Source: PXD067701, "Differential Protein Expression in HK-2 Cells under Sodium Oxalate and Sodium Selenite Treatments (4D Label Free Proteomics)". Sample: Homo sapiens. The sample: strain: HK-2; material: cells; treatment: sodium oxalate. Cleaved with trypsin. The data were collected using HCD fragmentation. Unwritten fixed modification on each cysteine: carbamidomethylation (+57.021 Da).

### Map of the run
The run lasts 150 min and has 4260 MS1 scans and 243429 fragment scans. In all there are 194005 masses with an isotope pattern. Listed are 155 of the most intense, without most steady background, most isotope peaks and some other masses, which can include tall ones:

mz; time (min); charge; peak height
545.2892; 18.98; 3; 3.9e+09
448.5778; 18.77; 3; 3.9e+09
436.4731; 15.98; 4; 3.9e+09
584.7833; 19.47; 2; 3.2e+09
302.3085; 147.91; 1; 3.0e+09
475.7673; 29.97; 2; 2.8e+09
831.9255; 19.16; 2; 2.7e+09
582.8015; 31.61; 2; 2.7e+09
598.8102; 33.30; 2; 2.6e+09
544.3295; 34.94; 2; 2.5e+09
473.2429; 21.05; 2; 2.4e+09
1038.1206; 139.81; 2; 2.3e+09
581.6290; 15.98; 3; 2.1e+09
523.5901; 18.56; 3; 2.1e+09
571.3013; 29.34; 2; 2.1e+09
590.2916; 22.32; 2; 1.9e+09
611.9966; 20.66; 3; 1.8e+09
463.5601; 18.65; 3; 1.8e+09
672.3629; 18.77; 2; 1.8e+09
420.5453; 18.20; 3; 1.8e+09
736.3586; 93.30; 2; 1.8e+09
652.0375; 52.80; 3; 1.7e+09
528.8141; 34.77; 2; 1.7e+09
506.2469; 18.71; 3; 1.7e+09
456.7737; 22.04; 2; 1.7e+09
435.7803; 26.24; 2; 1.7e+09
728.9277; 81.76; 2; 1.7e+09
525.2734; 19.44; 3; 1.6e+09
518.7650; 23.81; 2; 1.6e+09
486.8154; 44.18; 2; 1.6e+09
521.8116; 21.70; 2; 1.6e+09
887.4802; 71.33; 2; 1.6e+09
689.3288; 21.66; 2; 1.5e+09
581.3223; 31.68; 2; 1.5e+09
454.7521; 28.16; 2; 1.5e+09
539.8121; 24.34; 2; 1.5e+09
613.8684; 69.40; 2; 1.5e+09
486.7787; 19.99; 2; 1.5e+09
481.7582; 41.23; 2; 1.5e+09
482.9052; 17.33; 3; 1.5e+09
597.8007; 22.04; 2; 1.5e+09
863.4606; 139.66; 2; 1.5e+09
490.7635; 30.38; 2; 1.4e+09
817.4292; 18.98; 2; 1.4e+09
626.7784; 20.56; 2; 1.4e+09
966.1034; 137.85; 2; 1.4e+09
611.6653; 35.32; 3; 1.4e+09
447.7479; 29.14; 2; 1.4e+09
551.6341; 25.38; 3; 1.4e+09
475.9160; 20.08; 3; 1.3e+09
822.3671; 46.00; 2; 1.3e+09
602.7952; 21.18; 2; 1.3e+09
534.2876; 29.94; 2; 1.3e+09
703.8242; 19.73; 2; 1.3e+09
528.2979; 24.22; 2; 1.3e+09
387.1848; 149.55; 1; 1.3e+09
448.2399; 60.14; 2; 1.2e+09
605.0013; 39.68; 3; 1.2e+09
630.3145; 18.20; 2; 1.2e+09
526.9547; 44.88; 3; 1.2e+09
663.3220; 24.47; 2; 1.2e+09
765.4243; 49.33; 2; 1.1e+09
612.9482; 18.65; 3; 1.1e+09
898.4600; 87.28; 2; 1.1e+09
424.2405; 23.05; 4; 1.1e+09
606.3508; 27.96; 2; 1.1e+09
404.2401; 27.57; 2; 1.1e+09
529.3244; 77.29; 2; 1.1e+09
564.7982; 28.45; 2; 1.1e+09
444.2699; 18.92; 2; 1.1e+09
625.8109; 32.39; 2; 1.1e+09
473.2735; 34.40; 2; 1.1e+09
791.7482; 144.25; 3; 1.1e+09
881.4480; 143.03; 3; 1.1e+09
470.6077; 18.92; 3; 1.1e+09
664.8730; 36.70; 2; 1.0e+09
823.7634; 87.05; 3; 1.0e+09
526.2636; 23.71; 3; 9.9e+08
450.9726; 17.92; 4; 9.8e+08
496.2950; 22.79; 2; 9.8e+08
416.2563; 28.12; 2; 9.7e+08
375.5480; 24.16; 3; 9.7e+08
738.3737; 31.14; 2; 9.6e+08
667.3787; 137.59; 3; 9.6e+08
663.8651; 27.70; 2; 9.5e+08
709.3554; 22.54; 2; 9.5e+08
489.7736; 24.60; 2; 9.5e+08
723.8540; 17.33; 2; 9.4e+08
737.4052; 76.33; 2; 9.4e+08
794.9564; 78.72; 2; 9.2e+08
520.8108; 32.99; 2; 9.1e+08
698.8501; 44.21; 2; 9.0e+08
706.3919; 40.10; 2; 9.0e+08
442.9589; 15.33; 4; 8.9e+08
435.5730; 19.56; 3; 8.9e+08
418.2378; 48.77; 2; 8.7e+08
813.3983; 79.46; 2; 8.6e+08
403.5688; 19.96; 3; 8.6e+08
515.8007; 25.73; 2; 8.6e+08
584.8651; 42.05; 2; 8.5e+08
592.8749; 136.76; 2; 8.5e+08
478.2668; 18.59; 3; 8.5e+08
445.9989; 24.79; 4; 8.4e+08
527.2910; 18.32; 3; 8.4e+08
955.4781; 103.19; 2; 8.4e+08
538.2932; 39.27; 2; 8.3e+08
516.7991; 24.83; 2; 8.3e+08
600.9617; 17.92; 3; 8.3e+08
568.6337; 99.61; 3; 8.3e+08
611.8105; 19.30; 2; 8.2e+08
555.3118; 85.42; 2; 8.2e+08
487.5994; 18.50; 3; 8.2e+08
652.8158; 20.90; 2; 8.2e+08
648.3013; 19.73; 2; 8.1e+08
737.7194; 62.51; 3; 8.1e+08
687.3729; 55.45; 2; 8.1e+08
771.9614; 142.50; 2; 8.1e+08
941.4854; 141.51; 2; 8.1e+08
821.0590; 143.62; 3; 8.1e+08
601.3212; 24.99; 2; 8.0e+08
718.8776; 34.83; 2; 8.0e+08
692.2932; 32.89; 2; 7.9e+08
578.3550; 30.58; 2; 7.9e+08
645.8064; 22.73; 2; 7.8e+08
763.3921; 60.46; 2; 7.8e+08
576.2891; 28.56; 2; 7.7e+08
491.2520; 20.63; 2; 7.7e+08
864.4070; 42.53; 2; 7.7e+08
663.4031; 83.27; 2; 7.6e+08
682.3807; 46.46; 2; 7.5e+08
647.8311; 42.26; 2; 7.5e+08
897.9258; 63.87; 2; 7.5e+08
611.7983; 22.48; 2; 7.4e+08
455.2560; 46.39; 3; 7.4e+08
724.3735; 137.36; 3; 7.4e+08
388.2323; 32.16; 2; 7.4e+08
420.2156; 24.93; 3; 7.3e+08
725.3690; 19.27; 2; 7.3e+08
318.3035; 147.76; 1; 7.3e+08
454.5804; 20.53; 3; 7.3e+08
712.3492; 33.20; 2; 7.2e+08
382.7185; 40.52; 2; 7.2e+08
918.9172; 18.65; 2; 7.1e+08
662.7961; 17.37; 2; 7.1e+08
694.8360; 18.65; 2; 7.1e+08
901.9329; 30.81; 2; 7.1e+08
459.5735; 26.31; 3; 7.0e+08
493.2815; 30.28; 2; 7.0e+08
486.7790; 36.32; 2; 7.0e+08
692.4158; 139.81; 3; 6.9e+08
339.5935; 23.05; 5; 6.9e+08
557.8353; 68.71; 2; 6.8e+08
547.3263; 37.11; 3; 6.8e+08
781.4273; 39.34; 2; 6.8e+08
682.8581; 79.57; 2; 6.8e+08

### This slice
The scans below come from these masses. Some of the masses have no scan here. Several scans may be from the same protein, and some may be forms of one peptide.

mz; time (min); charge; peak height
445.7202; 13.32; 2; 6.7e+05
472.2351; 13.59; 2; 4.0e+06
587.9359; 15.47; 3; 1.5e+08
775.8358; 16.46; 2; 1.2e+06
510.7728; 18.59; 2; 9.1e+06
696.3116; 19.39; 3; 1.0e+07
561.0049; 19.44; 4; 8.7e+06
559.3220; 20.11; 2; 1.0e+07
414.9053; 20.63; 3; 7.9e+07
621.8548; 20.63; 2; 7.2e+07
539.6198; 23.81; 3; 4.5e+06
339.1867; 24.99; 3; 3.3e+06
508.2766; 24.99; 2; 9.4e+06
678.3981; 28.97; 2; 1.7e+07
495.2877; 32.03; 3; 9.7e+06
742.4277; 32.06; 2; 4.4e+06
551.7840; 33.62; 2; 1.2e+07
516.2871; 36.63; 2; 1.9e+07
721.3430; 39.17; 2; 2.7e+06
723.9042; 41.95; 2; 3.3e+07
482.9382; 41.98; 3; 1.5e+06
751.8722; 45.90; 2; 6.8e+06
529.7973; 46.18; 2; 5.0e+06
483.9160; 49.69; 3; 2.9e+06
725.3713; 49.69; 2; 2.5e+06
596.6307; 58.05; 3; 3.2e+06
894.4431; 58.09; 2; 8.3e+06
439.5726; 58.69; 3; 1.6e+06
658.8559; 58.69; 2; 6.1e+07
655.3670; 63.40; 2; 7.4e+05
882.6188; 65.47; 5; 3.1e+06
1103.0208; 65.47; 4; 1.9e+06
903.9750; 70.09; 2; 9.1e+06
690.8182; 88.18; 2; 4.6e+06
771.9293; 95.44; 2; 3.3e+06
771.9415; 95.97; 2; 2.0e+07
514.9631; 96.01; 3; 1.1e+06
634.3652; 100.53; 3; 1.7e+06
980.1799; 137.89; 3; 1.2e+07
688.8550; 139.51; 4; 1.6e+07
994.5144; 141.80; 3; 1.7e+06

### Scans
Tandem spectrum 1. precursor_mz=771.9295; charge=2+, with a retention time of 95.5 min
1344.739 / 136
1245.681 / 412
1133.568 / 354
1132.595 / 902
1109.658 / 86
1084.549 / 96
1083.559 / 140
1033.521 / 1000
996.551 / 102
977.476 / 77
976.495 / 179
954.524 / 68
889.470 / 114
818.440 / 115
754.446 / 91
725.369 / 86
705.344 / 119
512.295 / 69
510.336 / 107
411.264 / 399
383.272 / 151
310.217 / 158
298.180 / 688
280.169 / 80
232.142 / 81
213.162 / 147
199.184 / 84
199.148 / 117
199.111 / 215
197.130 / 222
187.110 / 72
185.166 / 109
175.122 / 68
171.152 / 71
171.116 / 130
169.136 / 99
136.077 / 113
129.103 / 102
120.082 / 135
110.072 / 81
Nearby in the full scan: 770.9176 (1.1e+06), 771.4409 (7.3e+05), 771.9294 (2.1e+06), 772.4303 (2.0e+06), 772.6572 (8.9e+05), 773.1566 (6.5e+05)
Call: TPVIVGSALCALEGR
Conf.: 0.99
From: Elongation factor Tu, mitochondrial (TUFM, P49411)
Labelled peaks:
169.136: int PV-CO
171.116: a2
175.122: y1
185.166: int VI-CO
197.130: int PV
199.111: b2
213.162: int VI
232.142: y2
280.169: b3-H2O
298.180: b3
310.217: int PVI
383.272: a4
411.264: b4
510.336: b5
705.344: y6
818.440: y7
889.470: y8
976.495: y9
1033.521: y10
1132.595: y11
1245.681: y12
1344.739: y13

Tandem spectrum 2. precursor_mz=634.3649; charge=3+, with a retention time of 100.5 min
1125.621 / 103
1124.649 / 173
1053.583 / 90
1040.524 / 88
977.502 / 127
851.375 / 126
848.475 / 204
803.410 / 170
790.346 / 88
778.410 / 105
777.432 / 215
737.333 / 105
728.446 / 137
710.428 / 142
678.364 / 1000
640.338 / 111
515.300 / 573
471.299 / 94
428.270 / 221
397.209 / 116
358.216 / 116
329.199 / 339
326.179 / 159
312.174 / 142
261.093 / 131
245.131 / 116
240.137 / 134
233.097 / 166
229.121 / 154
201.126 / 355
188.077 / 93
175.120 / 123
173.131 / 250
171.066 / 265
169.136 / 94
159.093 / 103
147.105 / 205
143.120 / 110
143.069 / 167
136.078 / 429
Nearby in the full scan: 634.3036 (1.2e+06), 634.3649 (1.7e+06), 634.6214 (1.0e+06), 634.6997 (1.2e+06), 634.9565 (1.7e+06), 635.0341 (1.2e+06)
Call: EKPFLLPVEAVYSVPGR
Conf.: 0.99
From: Elongation factor Tu, mitochondrial (TUFM, P49411)
Labelled peaks:
136.078: imm Y
175.120: y1
201.126: int VE-CO
229.121: int VE
240.137: b2-H2O
245.131: int PF
312.174: y3-NH3
329.199: y3
358.216: int PFL
428.270: y4
471.299: int PFLL
515.300: y5
678.364: y6
710.428: b6-H2O
728.446: b6
777.432: y7
848.475: y8
977.502: y9
1124.649: b10

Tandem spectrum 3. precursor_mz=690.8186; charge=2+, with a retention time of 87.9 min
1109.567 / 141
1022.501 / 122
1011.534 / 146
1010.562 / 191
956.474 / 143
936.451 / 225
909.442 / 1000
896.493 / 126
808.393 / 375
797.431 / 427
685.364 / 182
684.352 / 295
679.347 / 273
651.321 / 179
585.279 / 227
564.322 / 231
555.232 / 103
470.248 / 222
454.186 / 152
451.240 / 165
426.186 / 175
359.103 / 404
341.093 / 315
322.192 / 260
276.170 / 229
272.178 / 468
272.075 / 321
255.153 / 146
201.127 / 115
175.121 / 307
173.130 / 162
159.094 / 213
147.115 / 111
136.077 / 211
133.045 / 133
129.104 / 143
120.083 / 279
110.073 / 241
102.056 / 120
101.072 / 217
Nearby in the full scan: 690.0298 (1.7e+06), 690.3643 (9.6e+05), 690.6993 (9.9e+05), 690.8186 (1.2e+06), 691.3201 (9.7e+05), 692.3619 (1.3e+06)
Call: CQ[Ammonia-loss]SLTEDLEFR
Conf.: 0.90
From: Lamin-B1 (LMNB1, P20700)
Labelled peaks:
102.056: imm E
120.083: imm F
133.045: a1
173.130: int SL-CO
175.121: y1
201.127: int SL
272.075: b2
322.192: y2
341.093: b3-H2O
359.103: b3
451.240: y3
454.186: b4-H2O
555.232: b5-H2O
564.322: y4
679.347: y5
808.393: y6
909.442: y7
1109.567: y9

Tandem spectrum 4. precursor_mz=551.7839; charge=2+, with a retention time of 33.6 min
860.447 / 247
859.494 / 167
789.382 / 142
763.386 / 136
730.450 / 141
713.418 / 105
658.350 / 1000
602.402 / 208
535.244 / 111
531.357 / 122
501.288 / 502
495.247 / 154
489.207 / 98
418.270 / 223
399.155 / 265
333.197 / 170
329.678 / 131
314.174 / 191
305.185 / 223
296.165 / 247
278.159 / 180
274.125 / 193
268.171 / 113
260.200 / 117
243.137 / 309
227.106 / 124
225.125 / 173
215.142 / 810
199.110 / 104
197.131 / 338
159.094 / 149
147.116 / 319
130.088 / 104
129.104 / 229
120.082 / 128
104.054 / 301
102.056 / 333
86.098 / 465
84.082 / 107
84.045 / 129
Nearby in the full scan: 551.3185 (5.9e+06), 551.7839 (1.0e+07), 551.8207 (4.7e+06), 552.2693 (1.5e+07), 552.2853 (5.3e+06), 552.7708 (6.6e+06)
Call: ELAMPGEDLK
Conf.: 0.90
From: Elongation factor Tu, mitochondrial (TUFM, P49411)
Labelled peaks:
84.045: imm E-H2O
84.082: imm K-NH3
86.098: imm L/I
102.056: a1
104.054: imm M
129.104: y1-H2O
130.088: y1-NH3
147.116: y1
215.142: a2
225.125: b2-H2O
243.137: b2
260.200: y2
296.165: b3-H2O
314.174: b3
329.678: y6++
399.155: int PGED
658.350: y6

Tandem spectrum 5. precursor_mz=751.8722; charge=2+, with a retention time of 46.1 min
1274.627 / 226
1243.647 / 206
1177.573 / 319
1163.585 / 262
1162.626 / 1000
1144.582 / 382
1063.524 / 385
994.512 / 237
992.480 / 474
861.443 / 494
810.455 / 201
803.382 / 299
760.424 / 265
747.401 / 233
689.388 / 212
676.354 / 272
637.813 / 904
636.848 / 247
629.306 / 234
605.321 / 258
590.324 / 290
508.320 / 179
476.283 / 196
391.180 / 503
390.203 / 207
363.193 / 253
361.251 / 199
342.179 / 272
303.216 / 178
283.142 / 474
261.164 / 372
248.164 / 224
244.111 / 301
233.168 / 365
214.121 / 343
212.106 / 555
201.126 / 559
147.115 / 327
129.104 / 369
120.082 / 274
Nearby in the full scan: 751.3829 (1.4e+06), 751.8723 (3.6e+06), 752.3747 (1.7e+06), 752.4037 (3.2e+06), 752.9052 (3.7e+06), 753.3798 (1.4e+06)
Call: DLPNAMNAAEITDK
Conf.: 0.99
From: ADP-ribosylation factor 1 (ARF1, P84077) (or a close relative)
Labelled peaks:
129.104: y1-H2O
147.115: y1
201.126: a2
283.142: int PNA
363.193: y3
476.283: y4
605.321: y5
629.306: y12-NH3++
637.813: y12++
676.354: y6
747.401: y7
861.443: y8
992.480: y9
1063.524: y10
1177.573: y11
1274.627: y12

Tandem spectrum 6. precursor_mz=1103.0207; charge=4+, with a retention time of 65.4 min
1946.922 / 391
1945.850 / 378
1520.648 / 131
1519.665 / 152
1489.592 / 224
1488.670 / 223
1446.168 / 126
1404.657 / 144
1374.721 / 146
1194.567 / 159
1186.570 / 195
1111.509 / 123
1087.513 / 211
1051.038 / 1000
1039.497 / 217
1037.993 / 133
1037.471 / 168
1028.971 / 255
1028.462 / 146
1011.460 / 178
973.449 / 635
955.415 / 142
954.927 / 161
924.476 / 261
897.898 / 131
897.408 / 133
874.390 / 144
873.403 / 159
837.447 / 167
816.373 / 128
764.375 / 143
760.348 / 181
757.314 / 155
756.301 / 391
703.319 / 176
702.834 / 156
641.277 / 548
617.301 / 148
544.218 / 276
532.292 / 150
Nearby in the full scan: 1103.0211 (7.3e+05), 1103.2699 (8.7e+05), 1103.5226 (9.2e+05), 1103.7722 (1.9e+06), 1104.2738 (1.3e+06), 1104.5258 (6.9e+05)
Call: DPHYQDPHSTAVGNPEYLNTVQPTCVNSTFDSPAHWAQK
Conf.: 0.90
From: Epidermal growth factor receptor (EGFR, P00533)
Labelled peaks:
532.292: y4
544.218: int HYQD
617.301: int PEYLN
641.277: b5
703.319: b13++
756.301: b6
760.348: b14++
837.447: y7
874.390: y15++
924.476: y8
954.927: b17++
973.449: y17++
1011.460: b18++
1028.462: y18-H2O++
1028.971: y18-NH3++
1037.471: y18++
1039.497: y9
1111.509: y30+++
1186.570: y10
1194.567: y21++
1488.670: y13
1519.665: b14
1945.850: y17

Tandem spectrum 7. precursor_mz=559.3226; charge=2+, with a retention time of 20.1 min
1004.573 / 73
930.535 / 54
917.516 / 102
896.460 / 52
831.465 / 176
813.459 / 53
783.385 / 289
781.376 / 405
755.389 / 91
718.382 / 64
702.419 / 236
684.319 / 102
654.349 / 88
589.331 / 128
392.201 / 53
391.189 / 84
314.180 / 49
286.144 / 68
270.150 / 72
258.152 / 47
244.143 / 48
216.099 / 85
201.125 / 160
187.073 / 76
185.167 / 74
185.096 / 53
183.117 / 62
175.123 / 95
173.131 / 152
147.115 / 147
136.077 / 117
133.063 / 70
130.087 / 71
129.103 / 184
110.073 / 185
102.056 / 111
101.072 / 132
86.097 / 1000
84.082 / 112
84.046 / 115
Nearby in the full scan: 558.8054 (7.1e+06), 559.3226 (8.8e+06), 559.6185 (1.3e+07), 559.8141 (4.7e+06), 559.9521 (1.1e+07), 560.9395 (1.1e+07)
Call: LSSQLSNLQK
Conf.: 0.90
From: Lamin-B1 (LMNB1, P20700)
Labelled peaks:
84.046: imm Q-NH3
84.082: imm K-NH3
86.097: imm L/I
101.072: imm Q
129.103: y1-H2O
130.087: y1-NH3
147.115: y1
173.131: a2
183.117: b2-H2O
201.125: b2
258.152: y2-NH3
270.150: b3-H2O
589.331: y5
702.419: y6
813.459: y7-NH3
917.516: y8

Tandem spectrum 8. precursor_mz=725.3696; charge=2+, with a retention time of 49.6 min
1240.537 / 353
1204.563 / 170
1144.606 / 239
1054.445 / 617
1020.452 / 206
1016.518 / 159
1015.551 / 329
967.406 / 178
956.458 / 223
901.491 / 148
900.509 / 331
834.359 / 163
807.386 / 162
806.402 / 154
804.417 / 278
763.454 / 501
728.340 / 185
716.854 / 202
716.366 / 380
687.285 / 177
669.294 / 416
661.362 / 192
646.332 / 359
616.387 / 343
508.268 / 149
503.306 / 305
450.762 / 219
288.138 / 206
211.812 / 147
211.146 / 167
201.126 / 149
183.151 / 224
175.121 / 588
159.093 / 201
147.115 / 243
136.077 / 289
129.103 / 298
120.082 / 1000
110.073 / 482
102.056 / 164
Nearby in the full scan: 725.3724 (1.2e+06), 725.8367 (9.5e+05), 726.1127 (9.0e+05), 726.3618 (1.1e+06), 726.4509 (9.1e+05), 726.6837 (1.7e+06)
Call: GTFEDHFLSLQR
Conf.: 0.99
From: Epidermal growth factor receptor (EGFR, P00533)
Labelled peaks:
102.056: imm E
110.073: imm H
120.082: imm F
175.121: y1
201.126: int LS
288.138: b3-H2O
450.762: y7++
503.306: y4
508.268: y8++
616.387: y5
646.332: y10++
687.285: b6
716.366: p-H2O++
716.854: p-NH3++
763.454: y6
834.359: b7
900.509: y7
1015.551: y8
1144.606: y9

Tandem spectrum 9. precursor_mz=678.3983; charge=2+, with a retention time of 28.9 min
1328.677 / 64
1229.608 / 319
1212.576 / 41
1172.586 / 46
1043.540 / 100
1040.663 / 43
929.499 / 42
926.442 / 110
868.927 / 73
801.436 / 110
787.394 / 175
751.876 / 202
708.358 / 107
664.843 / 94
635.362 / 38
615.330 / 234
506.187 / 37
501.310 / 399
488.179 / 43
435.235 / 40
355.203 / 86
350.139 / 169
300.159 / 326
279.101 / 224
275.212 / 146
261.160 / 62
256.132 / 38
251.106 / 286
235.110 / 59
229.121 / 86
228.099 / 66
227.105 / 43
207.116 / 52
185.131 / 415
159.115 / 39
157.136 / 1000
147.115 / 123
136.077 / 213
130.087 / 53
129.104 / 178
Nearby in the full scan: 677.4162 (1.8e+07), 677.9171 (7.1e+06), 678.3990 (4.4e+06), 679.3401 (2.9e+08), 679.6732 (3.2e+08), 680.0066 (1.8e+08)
Call: IGVEHVVVYVNK
Conf.: 0.40
From: Elongation factor Tu, mitochondrial (TUFM, P49411), if the peptide is right
Labelled peaks:
129.104: y1-H2O
130.087: y1-NH3
136.077: imm Y
147.115: y1
261.160: y2
635.362: b6

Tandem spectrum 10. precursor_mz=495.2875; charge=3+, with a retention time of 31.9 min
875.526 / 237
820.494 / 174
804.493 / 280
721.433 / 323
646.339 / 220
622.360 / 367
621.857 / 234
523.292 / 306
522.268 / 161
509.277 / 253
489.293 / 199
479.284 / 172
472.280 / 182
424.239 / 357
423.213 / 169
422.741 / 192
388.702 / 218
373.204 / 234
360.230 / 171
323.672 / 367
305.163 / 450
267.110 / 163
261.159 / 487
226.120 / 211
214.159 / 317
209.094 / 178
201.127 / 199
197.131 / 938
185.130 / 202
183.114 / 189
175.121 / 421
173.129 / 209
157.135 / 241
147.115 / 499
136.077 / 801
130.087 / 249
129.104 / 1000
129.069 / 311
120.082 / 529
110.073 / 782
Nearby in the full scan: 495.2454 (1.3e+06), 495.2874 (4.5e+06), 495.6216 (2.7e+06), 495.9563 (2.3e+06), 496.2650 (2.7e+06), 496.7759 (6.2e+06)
Call: QIGVEHVVVYVNK
Conf.: 0.99
From: Elongation factor Tu, mitochondrial (TUFM, P49411)
Labelled peaks:
110.073: imm H
129.104: y1-H2O
130.087: y1-NH3
136.077: imm Y
147.115: y1
214.159: a2
261.159: y2
267.110: int EH
323.672: b6-H2O++
360.230: y3
373.204: b7-H2O++
422.741: b8-H2O++
472.280: b9-H2O++
479.284: y8++
509.277: b5-H2O
523.292: y4
621.857: y11++
622.360: y5
646.339: b6-H2O
721.433: y6
820.494: y7

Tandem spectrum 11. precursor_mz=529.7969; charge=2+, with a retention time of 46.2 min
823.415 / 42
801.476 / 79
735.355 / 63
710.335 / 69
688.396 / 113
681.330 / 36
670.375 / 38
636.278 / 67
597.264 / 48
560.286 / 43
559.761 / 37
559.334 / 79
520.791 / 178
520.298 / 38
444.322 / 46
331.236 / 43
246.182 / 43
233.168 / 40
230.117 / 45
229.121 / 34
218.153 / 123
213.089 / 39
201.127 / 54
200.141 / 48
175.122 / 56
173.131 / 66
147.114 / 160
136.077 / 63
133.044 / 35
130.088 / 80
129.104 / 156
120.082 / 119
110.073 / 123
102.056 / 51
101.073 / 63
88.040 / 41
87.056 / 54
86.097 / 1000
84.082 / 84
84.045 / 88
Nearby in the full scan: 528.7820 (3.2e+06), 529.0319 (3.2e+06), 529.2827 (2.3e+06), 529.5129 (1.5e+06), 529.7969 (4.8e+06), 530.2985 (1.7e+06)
Call: QELEDLLAK
Conf.: 0.99
From: Lamin-B1 (LMNB1, P20700)
Labelled peaks:
84.045: imm E-H2O
84.082: imm K-NH3
86.097: imm L/I
88.040: imm D
101.073: a1
102.056: imm E
129.104: y1-H2O
130.088: y1-NH3
147.114: y1
200.141: y2-H2O
201.127: y2-NH3
218.153: y2
229.121: int DL
230.117: a2
331.236: y3
444.322: y4
520.791: p-H2O++
597.264: b5-H2O
670.375: y6-H2O
688.396: y6
710.335: b6-H2O
801.476: y7
823.415: b7-H2O

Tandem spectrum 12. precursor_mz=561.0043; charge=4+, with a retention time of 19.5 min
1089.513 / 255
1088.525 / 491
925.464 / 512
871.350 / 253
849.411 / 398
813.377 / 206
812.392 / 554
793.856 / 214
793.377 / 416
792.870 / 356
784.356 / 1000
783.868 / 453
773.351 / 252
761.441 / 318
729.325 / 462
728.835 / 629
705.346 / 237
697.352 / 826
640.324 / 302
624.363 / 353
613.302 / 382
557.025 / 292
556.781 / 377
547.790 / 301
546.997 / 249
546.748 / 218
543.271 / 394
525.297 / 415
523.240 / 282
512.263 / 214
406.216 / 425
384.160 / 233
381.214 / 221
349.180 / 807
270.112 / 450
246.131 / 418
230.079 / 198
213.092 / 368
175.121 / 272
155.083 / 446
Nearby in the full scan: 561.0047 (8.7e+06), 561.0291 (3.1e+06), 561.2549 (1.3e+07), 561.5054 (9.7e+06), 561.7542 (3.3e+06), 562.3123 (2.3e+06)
Call: GPDNCIQCAHYIDGPHCVK
Conf.: 0.99
From: Epidermal growth factor receptor (EGFR, P00533)
Labelled peaks:
155.083: b2
230.079: int DN
270.112: b3
349.180: y6++
384.160: b4
406.216: y3
543.271: y4
546.748: y18++++
546.997: y18++++ isotope
613.302: y10++
640.324: y5
697.352: y6
728.835: y12++
783.868: y13-H2O++
784.356: y13-NH3++
792.870: y13++
793.377: y13++ isotope
812.392: y7
849.411: y14++
925.464: y8
1088.525: y9

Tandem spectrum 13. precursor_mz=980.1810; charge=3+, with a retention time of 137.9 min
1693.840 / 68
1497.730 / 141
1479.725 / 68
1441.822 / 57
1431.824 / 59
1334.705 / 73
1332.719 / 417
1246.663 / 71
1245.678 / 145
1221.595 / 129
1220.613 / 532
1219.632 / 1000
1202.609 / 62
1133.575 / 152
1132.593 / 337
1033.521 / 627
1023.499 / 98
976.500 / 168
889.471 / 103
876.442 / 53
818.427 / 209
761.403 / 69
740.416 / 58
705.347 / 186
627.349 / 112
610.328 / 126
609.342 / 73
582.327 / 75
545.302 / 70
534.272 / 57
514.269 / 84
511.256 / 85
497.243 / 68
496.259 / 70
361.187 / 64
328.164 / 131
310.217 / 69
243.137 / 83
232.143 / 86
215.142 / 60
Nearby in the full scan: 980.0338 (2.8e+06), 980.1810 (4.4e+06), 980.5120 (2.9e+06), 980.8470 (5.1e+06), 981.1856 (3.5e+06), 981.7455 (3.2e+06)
Relative to scan 1, the neutral mass is about 1395.68 Da heavier. Shared peaks include scan 1's y2, y6, y7, y8, y9, y10, y11 and y12. Shifted by that mass: scan 1's b3 to 1693.840 (b15 here).
Call: ELLTEFGYKGEETPVIVGSALCALEGR
Conf.: 0.90
From: Elongation factor Tu, mitochondrial (TUFM, P49411)
Labelled peaks:
215.142: a2
232.143: y2
243.137: b2
310.217: int PVI
361.187: y3
496.259: int FGYK
705.347: y6
818.427: y7
889.471: y8
976.500: y9
1033.521: y10
1132.593: y11
1245.678: y12
1479.725: b13-H2O
1497.730: b13
1693.840: b15
Another precursor seems to contribute: ISVNNVLPVFDNLMQQK/2 at m/z 980.03, with y6 761.403, y8 1023.499, y10 1219.632, y11 1332.719

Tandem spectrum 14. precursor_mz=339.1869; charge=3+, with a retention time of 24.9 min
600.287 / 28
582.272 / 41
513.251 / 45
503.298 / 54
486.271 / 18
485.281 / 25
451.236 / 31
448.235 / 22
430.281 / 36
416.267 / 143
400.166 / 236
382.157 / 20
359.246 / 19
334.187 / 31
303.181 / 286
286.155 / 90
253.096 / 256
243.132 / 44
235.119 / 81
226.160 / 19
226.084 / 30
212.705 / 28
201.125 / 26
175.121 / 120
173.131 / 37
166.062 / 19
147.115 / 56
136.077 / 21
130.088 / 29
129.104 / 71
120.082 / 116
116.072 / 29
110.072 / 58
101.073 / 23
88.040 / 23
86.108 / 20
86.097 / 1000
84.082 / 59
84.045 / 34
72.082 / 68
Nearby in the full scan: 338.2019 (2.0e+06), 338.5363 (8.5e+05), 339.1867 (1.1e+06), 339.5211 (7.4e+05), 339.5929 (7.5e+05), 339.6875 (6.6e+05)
Relative to scan 8, this peptide measures about 434.19 Da lighter. Shared peaks include that scan's y1 and y4. Shifted by that mass: that scan's b6 to 253.096 (b2 here), b7 to 400.166 (b3 here).
Call: DHFLSLQR
Conf.: 0.99
From: Epidermal growth factor receptor (EGFR, P00533)
Labelled peaks:
84.045: imm Q-NH3
86.097: imm L/I
88.040: a1
101.073: imm Q
110.072: imm H
120.082: imm F
173.131: int LS-CO
175.121: y1
201.125: int LS
253.096: b2
286.155: y2-NH3
303.181: y2
382.157: b3-H2O
400.166: b3
416.267: y3
486.271: y4-NH3
503.298: y4
513.251: b4
582.272: b5-H2O
600.287: b5

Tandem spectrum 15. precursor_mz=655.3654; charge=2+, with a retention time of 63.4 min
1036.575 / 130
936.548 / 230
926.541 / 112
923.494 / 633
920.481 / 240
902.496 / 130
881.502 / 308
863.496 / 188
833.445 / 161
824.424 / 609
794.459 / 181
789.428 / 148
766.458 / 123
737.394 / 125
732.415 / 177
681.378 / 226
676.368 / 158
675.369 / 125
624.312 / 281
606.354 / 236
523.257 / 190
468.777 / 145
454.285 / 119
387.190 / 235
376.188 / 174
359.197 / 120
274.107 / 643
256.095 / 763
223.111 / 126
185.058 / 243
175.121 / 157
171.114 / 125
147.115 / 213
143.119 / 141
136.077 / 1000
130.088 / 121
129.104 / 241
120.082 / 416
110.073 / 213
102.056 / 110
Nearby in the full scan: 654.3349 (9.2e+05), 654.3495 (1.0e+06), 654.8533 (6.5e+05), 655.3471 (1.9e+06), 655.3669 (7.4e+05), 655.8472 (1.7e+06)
Call: not identified

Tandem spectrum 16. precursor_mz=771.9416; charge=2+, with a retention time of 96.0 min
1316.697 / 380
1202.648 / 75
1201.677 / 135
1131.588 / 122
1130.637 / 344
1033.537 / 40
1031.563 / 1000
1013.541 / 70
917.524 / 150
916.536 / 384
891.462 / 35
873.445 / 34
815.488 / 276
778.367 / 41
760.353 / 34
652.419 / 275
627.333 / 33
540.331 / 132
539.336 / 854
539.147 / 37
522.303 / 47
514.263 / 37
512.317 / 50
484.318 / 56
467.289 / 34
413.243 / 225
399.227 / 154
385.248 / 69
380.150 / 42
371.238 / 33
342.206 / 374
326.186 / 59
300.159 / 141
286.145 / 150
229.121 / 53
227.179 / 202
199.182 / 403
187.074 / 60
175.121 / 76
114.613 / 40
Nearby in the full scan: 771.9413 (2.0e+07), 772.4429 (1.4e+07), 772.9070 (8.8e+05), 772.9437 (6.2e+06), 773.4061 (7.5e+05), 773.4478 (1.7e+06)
Call: LLDAVDTYIPVPAR
Conf.: 0.99
From: Elongation factor Tu, mitochondrial (TUFM, P49411)
Labelled peaks:
175.121: y1
187.074: int DA
199.182: a2
227.179: b2
229.121: int LD
286.145: int DAV
300.159: int LDA
326.186: y3-NH3
342.206: b3
380.150: int DTY
385.248: a4
399.227: int LDAV
413.243: b4
484.318: a5
512.317: b5
522.303: y5-NH3
539.336: y5
627.333: b6
652.419: y6
815.488: y7
873.445: b8-H2O
891.462: b8
916.536: y8
1013.541: y9-H2O
1031.563: y9
1130.637: y10
1201.677: y11
1316.697: y12

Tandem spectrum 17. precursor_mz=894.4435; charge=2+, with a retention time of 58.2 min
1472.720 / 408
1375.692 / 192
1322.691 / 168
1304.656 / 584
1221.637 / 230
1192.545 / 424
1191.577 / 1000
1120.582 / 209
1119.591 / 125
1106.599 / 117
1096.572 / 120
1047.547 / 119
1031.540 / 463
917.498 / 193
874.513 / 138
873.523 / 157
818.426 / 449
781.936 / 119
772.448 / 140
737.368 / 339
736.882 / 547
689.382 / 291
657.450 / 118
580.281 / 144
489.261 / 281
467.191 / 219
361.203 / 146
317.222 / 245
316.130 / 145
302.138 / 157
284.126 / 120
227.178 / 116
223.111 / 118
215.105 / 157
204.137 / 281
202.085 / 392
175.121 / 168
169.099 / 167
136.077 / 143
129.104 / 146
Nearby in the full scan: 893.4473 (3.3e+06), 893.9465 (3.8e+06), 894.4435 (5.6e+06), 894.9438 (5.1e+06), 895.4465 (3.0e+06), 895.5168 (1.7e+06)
Call: SNNPALCNVESIQWR
Conf.: 0.99
From: Epidermal growth factor receptor (EGFR, P00533)
Labelled peaks:
169.099: int PA
175.121: y1
202.085: b2
316.130: b3
361.203: y2
467.191: b5-NH3
489.261: y3
580.281: b6-NH3
689.382: y5
736.882: y12++
818.426: y6
917.498: y7
1031.540: y8
1191.577: y9
1304.656: y10
1375.692: y11

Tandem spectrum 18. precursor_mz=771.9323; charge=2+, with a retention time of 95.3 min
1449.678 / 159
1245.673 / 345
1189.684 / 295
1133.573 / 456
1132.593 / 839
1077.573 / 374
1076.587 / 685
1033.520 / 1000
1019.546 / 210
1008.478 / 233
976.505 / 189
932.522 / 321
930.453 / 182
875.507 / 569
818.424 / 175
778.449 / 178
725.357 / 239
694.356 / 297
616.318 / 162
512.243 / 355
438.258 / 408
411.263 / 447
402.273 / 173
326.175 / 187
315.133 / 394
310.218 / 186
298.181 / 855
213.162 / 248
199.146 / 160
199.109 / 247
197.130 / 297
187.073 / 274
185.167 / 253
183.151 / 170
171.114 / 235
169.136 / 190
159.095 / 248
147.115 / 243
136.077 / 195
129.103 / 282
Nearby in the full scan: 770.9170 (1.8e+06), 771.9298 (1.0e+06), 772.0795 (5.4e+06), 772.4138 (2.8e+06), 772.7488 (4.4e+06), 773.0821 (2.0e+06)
The same precursor as scan 1 and at about the same time. Recurring here: scan 1's b2, b3, b4, y7, y9, y10, y11 and y12.
Call: TPVIVGSALCALEGR
Conf.: 0.90
From: Elongation factor Tu, mitochondrial (TUFM, P49411)
Labelled peaks:
171.114: a2
199.109: b2
298.181: b3
310.218: int PVI
411.263: b4
818.424: y7
976.505: y9
1033.520: y10
1132.593: y11
1245.673: y12

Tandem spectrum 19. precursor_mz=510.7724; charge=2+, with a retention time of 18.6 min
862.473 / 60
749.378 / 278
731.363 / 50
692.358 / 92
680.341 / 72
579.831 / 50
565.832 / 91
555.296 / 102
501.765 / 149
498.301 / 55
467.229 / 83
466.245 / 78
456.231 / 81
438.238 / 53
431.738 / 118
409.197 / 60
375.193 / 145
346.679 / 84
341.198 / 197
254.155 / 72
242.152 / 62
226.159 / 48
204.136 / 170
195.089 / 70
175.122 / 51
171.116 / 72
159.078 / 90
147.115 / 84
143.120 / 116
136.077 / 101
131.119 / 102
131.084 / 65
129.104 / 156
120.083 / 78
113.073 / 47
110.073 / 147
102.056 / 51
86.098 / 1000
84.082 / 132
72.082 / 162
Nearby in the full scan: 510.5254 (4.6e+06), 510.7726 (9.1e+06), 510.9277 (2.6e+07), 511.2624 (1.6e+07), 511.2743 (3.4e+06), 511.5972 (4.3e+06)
Call: GTIGHVDHGK
Conf.: 0.99
From: Elongation factor Tu, mitochondrial (TUFM, P49411)
Labelled peaks:
72.082: imm V
84.082: imm K-NH3
86.098: imm L/I
110.073: imm H
129.104: y1-H2O
131.084: a2
143.120: int IG-CO
147.115: y1
159.078: b2
171.116: int IG
195.089: int GH
204.136: y2
254.155: b3-H2O
341.198: y3
346.679: y6++
375.193: y7++
431.738: y8++
456.231: y4
466.245: b5
501.765: p-H2O++
555.296: y5
680.341: b7
692.358: y6
731.363: y7-H2O
749.378: y7
862.473: y8

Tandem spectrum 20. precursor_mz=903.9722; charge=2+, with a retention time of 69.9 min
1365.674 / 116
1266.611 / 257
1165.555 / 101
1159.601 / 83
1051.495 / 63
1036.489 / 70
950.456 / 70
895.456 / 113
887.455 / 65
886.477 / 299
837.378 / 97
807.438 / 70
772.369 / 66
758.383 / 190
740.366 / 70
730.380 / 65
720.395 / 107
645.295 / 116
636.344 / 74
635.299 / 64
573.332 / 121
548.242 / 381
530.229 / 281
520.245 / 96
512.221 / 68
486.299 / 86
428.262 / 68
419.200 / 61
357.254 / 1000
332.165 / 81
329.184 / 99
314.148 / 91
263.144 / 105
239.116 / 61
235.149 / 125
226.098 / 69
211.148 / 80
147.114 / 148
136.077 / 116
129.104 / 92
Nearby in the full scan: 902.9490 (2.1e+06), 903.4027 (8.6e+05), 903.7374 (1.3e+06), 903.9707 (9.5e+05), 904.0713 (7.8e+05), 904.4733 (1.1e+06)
Call: IGTGLVTNTLAMTEEEK
Conf.: 0.99
From: Elongation factor Tu, mitochondrial (TUFM, P49411)
Labelled peaks:
129.104: y1-H2O
147.114: y1
329.184: b4
635.299: y5
837.378: y7
895.456: p-NH3++
950.456: y8
1051.495: y9
1165.555: y10
1266.611: y11
1365.674: y12

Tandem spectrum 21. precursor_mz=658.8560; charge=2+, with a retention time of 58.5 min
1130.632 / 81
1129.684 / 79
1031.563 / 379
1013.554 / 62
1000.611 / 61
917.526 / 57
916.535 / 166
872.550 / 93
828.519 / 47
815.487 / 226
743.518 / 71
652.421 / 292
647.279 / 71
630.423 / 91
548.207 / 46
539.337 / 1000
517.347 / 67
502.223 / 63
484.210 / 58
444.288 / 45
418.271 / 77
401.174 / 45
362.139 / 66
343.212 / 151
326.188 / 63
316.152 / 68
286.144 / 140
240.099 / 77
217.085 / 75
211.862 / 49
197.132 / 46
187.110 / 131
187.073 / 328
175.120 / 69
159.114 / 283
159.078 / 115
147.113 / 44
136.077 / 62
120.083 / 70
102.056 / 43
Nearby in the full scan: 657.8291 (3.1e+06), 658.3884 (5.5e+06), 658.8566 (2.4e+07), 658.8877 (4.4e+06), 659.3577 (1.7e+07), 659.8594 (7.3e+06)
Against scan 16, the neutral mass is about 226.17 Da lighter. Shared peaks include that scan's y1, y5, y6, y7, y8, y9 and y10. Shifted by that mass: that scan's b4 to 187.073 (b2 here), b5 to 286.144 (b3 here).
Call: DAVDTYIPVPAR
Conf.: 0.99
From: Elongation factor Tu, mitochondrial (TUFM, P49411)
Labelled peaks:
136.077: imm Y
159.078: a2
175.120: y1
187.073: b2
197.132: int PV
217.085: int DT
286.144: b3
316.152: int VDT
326.188: y3-NH3
343.212: y3
401.174: b4
484.210: b5-H2O
502.223: b5
539.337: y5
647.279: b6-H2O
652.421: y6
815.487: y7
916.535: y8
1013.554: y9-H2O
1031.563: y9
1130.632: y10

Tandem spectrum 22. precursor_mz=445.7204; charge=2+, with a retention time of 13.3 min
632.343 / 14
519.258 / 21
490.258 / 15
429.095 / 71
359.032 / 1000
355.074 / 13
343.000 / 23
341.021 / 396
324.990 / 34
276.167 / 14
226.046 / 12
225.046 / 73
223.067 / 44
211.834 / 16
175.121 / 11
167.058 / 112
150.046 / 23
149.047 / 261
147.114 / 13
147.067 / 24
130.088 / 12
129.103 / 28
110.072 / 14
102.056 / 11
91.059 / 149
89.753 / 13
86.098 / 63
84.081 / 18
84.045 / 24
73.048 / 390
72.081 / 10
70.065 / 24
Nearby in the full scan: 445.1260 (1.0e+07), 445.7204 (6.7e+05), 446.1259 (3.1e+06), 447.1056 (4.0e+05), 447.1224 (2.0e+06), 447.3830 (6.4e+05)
Call: EEINETR
Conf.: 0.65
From: Lamin-B1 (LMNB1, P20700), if the peptide is right
Labelled peaks:
84.045: imm E-H2O
86.098: imm L/I
102.056: a1
175.121: y1
276.167: y2
519.258: y4
632.343: y5

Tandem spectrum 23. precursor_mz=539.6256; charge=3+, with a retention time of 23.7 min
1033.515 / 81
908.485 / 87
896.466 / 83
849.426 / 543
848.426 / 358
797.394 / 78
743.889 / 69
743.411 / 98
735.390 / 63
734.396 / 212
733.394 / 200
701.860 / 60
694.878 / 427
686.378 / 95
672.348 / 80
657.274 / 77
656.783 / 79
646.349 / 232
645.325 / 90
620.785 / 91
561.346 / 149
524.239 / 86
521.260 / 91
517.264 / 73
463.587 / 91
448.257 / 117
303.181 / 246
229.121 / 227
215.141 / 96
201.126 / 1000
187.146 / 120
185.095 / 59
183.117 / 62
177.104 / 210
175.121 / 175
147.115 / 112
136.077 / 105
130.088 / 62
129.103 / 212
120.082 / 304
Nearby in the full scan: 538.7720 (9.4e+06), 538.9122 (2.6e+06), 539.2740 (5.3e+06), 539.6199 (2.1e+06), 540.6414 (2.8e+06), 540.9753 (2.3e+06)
Call: ITINAAHVEYSTAAR
Conf.: 0.85
From: Elongation factor Tu, mitochondrial (TUFM, P49411)
Labelled peaks:
136.077: imm Y
175.121: y1
187.146: a2
215.141: b2
517.264: y9++
645.325: y12++
701.860: y13++
743.889: y14-NH3++
797.394: y7
896.466: y8
1033.515: y9

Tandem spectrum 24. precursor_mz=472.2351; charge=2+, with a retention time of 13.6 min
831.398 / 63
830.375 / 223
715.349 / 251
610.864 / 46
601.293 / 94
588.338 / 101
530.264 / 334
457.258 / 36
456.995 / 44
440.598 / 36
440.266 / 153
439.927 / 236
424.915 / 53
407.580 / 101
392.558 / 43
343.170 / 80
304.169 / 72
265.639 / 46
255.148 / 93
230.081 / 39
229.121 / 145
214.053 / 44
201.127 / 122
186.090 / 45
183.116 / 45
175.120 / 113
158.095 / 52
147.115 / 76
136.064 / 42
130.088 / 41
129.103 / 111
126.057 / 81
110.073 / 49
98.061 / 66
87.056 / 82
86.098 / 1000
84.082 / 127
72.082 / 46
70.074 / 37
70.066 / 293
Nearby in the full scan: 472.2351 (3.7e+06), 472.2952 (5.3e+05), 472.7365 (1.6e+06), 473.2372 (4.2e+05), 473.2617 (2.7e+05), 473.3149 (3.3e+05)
Call: IDNAPEER
Conf.: 0.99
From: Elongation factor Tu, mitochondrial (TUFM, P49411)
Labelled peaks:
70.066: imm P
86.098: imm L/I
87.056: imm N
158.095: y1-NH3
175.120: y1
186.090: int NA
201.127: a2
229.121: b2
230.081: int DN
265.639: y4++
304.169: y2
343.170: b3
530.264: y4
715.349: y6
830.375: y7

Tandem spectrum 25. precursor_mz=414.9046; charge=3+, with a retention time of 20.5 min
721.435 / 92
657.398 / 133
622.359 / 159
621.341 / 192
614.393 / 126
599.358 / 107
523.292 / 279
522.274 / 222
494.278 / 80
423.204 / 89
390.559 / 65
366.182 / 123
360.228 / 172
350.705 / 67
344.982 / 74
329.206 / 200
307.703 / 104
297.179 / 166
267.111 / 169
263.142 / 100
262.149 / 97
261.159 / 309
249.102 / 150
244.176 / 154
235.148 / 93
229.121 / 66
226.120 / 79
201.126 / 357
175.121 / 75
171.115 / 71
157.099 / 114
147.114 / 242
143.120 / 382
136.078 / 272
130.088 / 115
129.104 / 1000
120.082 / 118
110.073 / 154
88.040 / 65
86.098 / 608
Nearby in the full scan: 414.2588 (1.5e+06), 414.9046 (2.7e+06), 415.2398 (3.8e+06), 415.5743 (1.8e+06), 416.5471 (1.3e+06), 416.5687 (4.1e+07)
Relative to scan 10, this peptide measures about 241.15 Da lighter. The peaks in common include scan 10's y1, y2, y3, y4, y5 and y6.
Call: GVEHVVVYVNK
Conf.: 0.99
From: Elongation factor Tu, mitochondrial (TUFM, P49411)
Labelled peaks:
110.073: imm H
129.104: a2
130.088: y1-NH3
136.078: imm Y
147.114: y1
157.099: b2
201.126: int VE-CO
229.121: int VE
235.148: int VY-CO
249.102: int EH-H2O
261.159: y2
262.149: y4++
263.142: int VY
267.111: int EH
360.228: y3
366.182: int VEH
423.204: b4
494.278: a5
522.274: b5
523.292: y4
621.341: b6
622.359: y5
721.435: y6

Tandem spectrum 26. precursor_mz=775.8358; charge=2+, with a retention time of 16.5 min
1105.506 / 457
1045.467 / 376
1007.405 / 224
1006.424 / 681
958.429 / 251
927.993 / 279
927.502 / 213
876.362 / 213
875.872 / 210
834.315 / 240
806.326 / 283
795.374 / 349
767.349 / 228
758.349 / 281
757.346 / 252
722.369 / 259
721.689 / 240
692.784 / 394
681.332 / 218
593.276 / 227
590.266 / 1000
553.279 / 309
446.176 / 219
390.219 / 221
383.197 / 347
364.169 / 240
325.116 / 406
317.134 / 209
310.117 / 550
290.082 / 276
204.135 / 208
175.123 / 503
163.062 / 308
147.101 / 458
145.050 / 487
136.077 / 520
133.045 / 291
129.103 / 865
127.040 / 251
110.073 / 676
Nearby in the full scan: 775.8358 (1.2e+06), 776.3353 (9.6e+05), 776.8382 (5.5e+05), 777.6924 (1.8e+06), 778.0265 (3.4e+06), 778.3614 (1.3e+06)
Call: GVCEVCQQPECGK
Conf.: 0.99
From: DNA (cytosine-5)-methyltransferase 1 (DNMT1, P26358)
Labelled peaks:
129.103: a2
133.045: imm C(cam)
204.135: y2
317.134: b3
364.169: y3
446.176: b4
590.266: y5
1006.424: y8
1105.506: y9

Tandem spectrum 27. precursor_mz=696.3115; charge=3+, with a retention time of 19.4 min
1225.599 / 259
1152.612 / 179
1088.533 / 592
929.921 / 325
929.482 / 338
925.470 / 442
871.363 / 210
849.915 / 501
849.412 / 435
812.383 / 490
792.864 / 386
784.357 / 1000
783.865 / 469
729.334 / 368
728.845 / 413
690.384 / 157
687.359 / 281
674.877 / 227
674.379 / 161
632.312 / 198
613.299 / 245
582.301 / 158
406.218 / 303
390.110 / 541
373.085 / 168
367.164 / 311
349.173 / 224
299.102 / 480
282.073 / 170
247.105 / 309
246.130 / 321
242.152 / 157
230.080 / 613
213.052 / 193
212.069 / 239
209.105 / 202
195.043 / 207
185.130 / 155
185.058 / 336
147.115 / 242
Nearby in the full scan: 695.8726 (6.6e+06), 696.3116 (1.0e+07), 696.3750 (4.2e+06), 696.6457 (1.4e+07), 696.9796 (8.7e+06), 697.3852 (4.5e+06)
Compared with scan 12, this peptide measures about 154.08 Da lighter. Recurring here: that scan's y3, y7, y8, y9, y10++, y12++, y13++ and y14++. Shifted by that mass: that scan's b4 to 230.080 (b2 here).
Call: DNCIQCAHYIDGPHCVK
Conf.: 0.99
From: Epidermal growth factor receptor (EGFR, P00533)
Labelled peaks:
147.115: y1
209.105: int AH
212.069: b2-H2O
213.052: b2-NH3
230.080: b2
242.152: int IQ
373.085: b3-NH3
390.110: b3
406.218: y3
613.299: y10++
728.845: y12++
783.865: y13-H2O++
784.357: y13-NH3++
792.864: y13++
812.383: y7
849.412: y14++
849.915: y14++ isotope
925.470: y8
1088.533: y9
1225.599: y10

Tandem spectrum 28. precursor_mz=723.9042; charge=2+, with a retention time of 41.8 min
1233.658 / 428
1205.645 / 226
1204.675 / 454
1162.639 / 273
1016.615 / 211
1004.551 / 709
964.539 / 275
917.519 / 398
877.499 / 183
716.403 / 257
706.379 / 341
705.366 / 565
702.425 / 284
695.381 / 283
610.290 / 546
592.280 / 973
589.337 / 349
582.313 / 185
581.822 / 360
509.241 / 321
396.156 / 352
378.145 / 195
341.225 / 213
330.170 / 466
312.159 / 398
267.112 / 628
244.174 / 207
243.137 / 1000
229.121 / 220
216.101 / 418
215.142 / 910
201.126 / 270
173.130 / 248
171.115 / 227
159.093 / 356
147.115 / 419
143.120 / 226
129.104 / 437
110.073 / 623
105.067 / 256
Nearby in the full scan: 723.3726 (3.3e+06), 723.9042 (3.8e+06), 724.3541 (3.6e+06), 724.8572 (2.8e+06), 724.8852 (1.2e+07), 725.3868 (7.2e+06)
Relative to scan 7, the neutral mass is about 329.16 Da heavier. The peaks in common include that scan's y1, y5, y6 and y8.
Call: IESLSSQLSNLQK
Conf.: 0.99
From: Lamin-B1 (LMNB1, P20700)
Labelled peaks:
129.104: y1-H2O
147.115: y1
215.142: a2
243.137: b2
312.159: b3-H2O
330.170: b3
589.337: y5
702.425: y6
917.519: y8
1004.551: y9
1204.675: y11

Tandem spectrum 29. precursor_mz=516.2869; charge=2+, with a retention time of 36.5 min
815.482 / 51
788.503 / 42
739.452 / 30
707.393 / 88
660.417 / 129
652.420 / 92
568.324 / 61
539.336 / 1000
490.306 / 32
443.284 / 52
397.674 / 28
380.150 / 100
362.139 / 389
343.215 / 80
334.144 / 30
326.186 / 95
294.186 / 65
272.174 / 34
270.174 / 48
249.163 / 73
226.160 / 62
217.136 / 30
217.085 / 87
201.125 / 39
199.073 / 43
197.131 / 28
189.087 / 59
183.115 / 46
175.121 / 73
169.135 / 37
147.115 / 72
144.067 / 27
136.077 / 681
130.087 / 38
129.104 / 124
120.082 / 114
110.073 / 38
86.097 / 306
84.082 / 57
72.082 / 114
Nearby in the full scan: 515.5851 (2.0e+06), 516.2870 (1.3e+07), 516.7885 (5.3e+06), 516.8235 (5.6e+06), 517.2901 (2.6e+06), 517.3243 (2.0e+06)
Relative to scan 21, this peptide measures about 285.14 Da lighter. The peaks in common include that scan's y1, y3, y5, y6 and y7. Moved by the same mass: scan 21's b5 to 217.085 (b2 here).
Call: DTYIPVPAR
Conf.: 0.99
From: Elongation factor Tu, mitochondrial (TUFM, P49411)
Labelled peaks:
72.082: imm V
86.097: imm L/I
136.077: imm Y
169.135: int PV-CO
175.121: y1
189.087: a2
197.131: int PV
199.073: b2-H2O
217.085: b2
270.174: y5++
294.186: int PVP
326.186: y3-NH3
343.215: y3
362.139: b3-H2O
380.150: b3
539.336: y5
652.420: y6
815.482: y7

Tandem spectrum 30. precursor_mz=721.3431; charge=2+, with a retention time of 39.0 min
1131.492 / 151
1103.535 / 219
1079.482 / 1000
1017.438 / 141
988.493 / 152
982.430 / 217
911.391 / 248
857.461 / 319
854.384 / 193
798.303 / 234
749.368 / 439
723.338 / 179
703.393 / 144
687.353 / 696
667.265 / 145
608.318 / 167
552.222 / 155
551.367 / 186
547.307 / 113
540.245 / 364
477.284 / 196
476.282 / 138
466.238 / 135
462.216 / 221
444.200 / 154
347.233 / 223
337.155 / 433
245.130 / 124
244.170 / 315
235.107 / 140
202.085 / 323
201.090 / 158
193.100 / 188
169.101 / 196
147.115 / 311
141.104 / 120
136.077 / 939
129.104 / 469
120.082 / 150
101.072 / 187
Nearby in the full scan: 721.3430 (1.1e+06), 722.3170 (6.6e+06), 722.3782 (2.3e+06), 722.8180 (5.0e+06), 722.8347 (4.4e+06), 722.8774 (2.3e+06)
Call: DFSTEIPADYQR
Conf.: 0.25
From: Secretory carrier-associated membrane protein 2 (SCAMP2, O15127), if the peptide is right
Labelled peaks:
101.072: imm Q
120.082: imm F
136.077: imm Y
235.107: a2
466.238: y3
749.368: y6

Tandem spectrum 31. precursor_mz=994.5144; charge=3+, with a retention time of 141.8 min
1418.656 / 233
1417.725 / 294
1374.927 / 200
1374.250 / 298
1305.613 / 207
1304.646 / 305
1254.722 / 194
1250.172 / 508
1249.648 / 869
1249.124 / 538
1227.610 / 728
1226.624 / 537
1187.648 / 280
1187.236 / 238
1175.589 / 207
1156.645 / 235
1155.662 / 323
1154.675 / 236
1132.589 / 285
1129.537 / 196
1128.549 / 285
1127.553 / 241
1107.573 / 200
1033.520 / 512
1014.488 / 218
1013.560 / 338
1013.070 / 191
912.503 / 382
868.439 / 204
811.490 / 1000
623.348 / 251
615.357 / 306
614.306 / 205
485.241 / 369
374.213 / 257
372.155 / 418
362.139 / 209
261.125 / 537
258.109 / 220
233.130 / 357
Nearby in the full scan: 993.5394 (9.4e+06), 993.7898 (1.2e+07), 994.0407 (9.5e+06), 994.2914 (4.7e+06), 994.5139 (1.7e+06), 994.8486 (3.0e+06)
Call: [Carbamyl]-ELLTEFGYKGEETPVIVGSALCALEGR
Conf.: 0.20
Runners-up: ELLTEFGYK[Carbamyl]GEETPVIVGSALCALEGR - 0.10
From: Elongation factor Tu, mitochondrial (TUFM, P49411), if the peptide is right
Labelled peaks (first sequence):
1033.520: y10
1132.589: y11

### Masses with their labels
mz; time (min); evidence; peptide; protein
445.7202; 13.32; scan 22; EEINETR (uncertain); LMNB1, if the peptide is right
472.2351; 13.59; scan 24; IDNAPEER; TUFM
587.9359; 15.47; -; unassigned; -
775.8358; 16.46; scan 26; GVCEVCQQPECGK; DNMT1
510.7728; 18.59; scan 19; GTIGHVDHGK; TUFM
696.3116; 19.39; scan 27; DNCIQCAHYIDGPHCVK; EGFR
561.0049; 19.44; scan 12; GPDNCIQCAHYIDGPHCVK; EGFR
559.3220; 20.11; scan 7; LSSQLSNLQK; LMNB1
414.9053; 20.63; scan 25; GVEHVVVYVNK; TUFM
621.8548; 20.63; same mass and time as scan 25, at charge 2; GVEHVVVYVNK; TUFM
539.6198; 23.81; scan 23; ITINAAHVEYSTAAR; TUFM
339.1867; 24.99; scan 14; DHFLSLQR; EGFR
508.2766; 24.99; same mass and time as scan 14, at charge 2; DHFLSLQR; EGFR
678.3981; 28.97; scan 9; IGVEHVVVYVNK (only a guess); TUFM, if the peptide is right
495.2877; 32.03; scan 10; QIGVEHVVVYVNK; TUFM
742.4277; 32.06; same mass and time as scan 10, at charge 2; QIGVEHVVVYVNK; TUFM
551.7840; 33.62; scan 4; ELAMPGEDLK; TUFM
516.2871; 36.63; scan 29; DTYIPVPAR; TUFM
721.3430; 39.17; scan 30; DFSTEIPADYQR (only a guess); SCAMP2, if the peptide is right
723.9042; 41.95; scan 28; IESLSSQLSNLQK; LMNB1
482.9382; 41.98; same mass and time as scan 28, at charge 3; IESLSSQLSNLQK; LMNB1
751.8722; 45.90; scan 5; DLPNAMNAAEITDK; ARF1 (or a close relative)
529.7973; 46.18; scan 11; QELEDLLAK; LMNB1
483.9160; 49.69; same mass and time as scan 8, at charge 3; GTFEDHFLSLQR; EGFR
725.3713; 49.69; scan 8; GTFEDHFLSLQR; EGFR
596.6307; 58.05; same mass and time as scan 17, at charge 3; SNNPALCNVESIQWR; EGFR
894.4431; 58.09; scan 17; SNNPALCNVESIQWR; EGFR
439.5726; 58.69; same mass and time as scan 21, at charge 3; DAVDTYIPVPAR; TUFM
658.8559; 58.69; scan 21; DAVDTYIPVPAR; TUFM
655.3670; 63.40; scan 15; unassigned; -
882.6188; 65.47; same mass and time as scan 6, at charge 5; DPHYQDPHSTAVGNPEYLNTVQPTCVNSTFDSPAHWAQK; EGFR
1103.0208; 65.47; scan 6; DPHYQDPHSTAVGNPEYLNTVQPTCVNSTFDSPAHWAQK; EGFR
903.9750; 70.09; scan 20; IGTGLVTNTLAMTEEEK; TUFM
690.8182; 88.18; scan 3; CQ[Ammonia-loss]SLTEDLEFR; LMNB1
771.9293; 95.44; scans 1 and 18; TPVIVGSALCALEGR; TUFM
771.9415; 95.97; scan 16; LLDAVDTYIPVPAR; TUFM
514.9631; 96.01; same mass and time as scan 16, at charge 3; LLDAVDTYIPVPAR; TUFM
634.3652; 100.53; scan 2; EKPFLLPVEAVYSVPGR; TUFM
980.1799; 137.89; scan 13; ELLTEFGYKGEETPVIVGSALCALEGR; TUFM
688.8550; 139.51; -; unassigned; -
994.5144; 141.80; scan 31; [Carbamyl]-ELLTEFGYKGEETPVIVGSALCALEGR (only a guess); TUFM, if the peptide is right

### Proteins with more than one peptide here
- Scans 1, 2, 4, 10, 13, 16, 18, 19, 20, 21, 23, 24, 25 and 29: 13 peptides of Elongation factor Tu, mitochondrial (TUFM, P49411). These scans cover residues 64-73, 98-105, 109-123, 173-185, 204-230, 242-255, 258-274, 399-408 and 434-450 of its 455 residues. Scans 9 and 31 may belong here too.
- Scans 3, 7, 11 and 28: 4 peptides of Lamin-B1 (LMNB1, P20700). These scans cover residues 198-208, 300-312 and 322-330 of its 586 residues. Scan 22 may belong here too.
- Scans 6, 8, 12, 14, 17 and 27: 6 peptides of Epidermal growth factor receptor (EGFR, P00533). These scans cover residues 42-53, 151-165, 575-593 and 1122-1160 of its 1210 residues.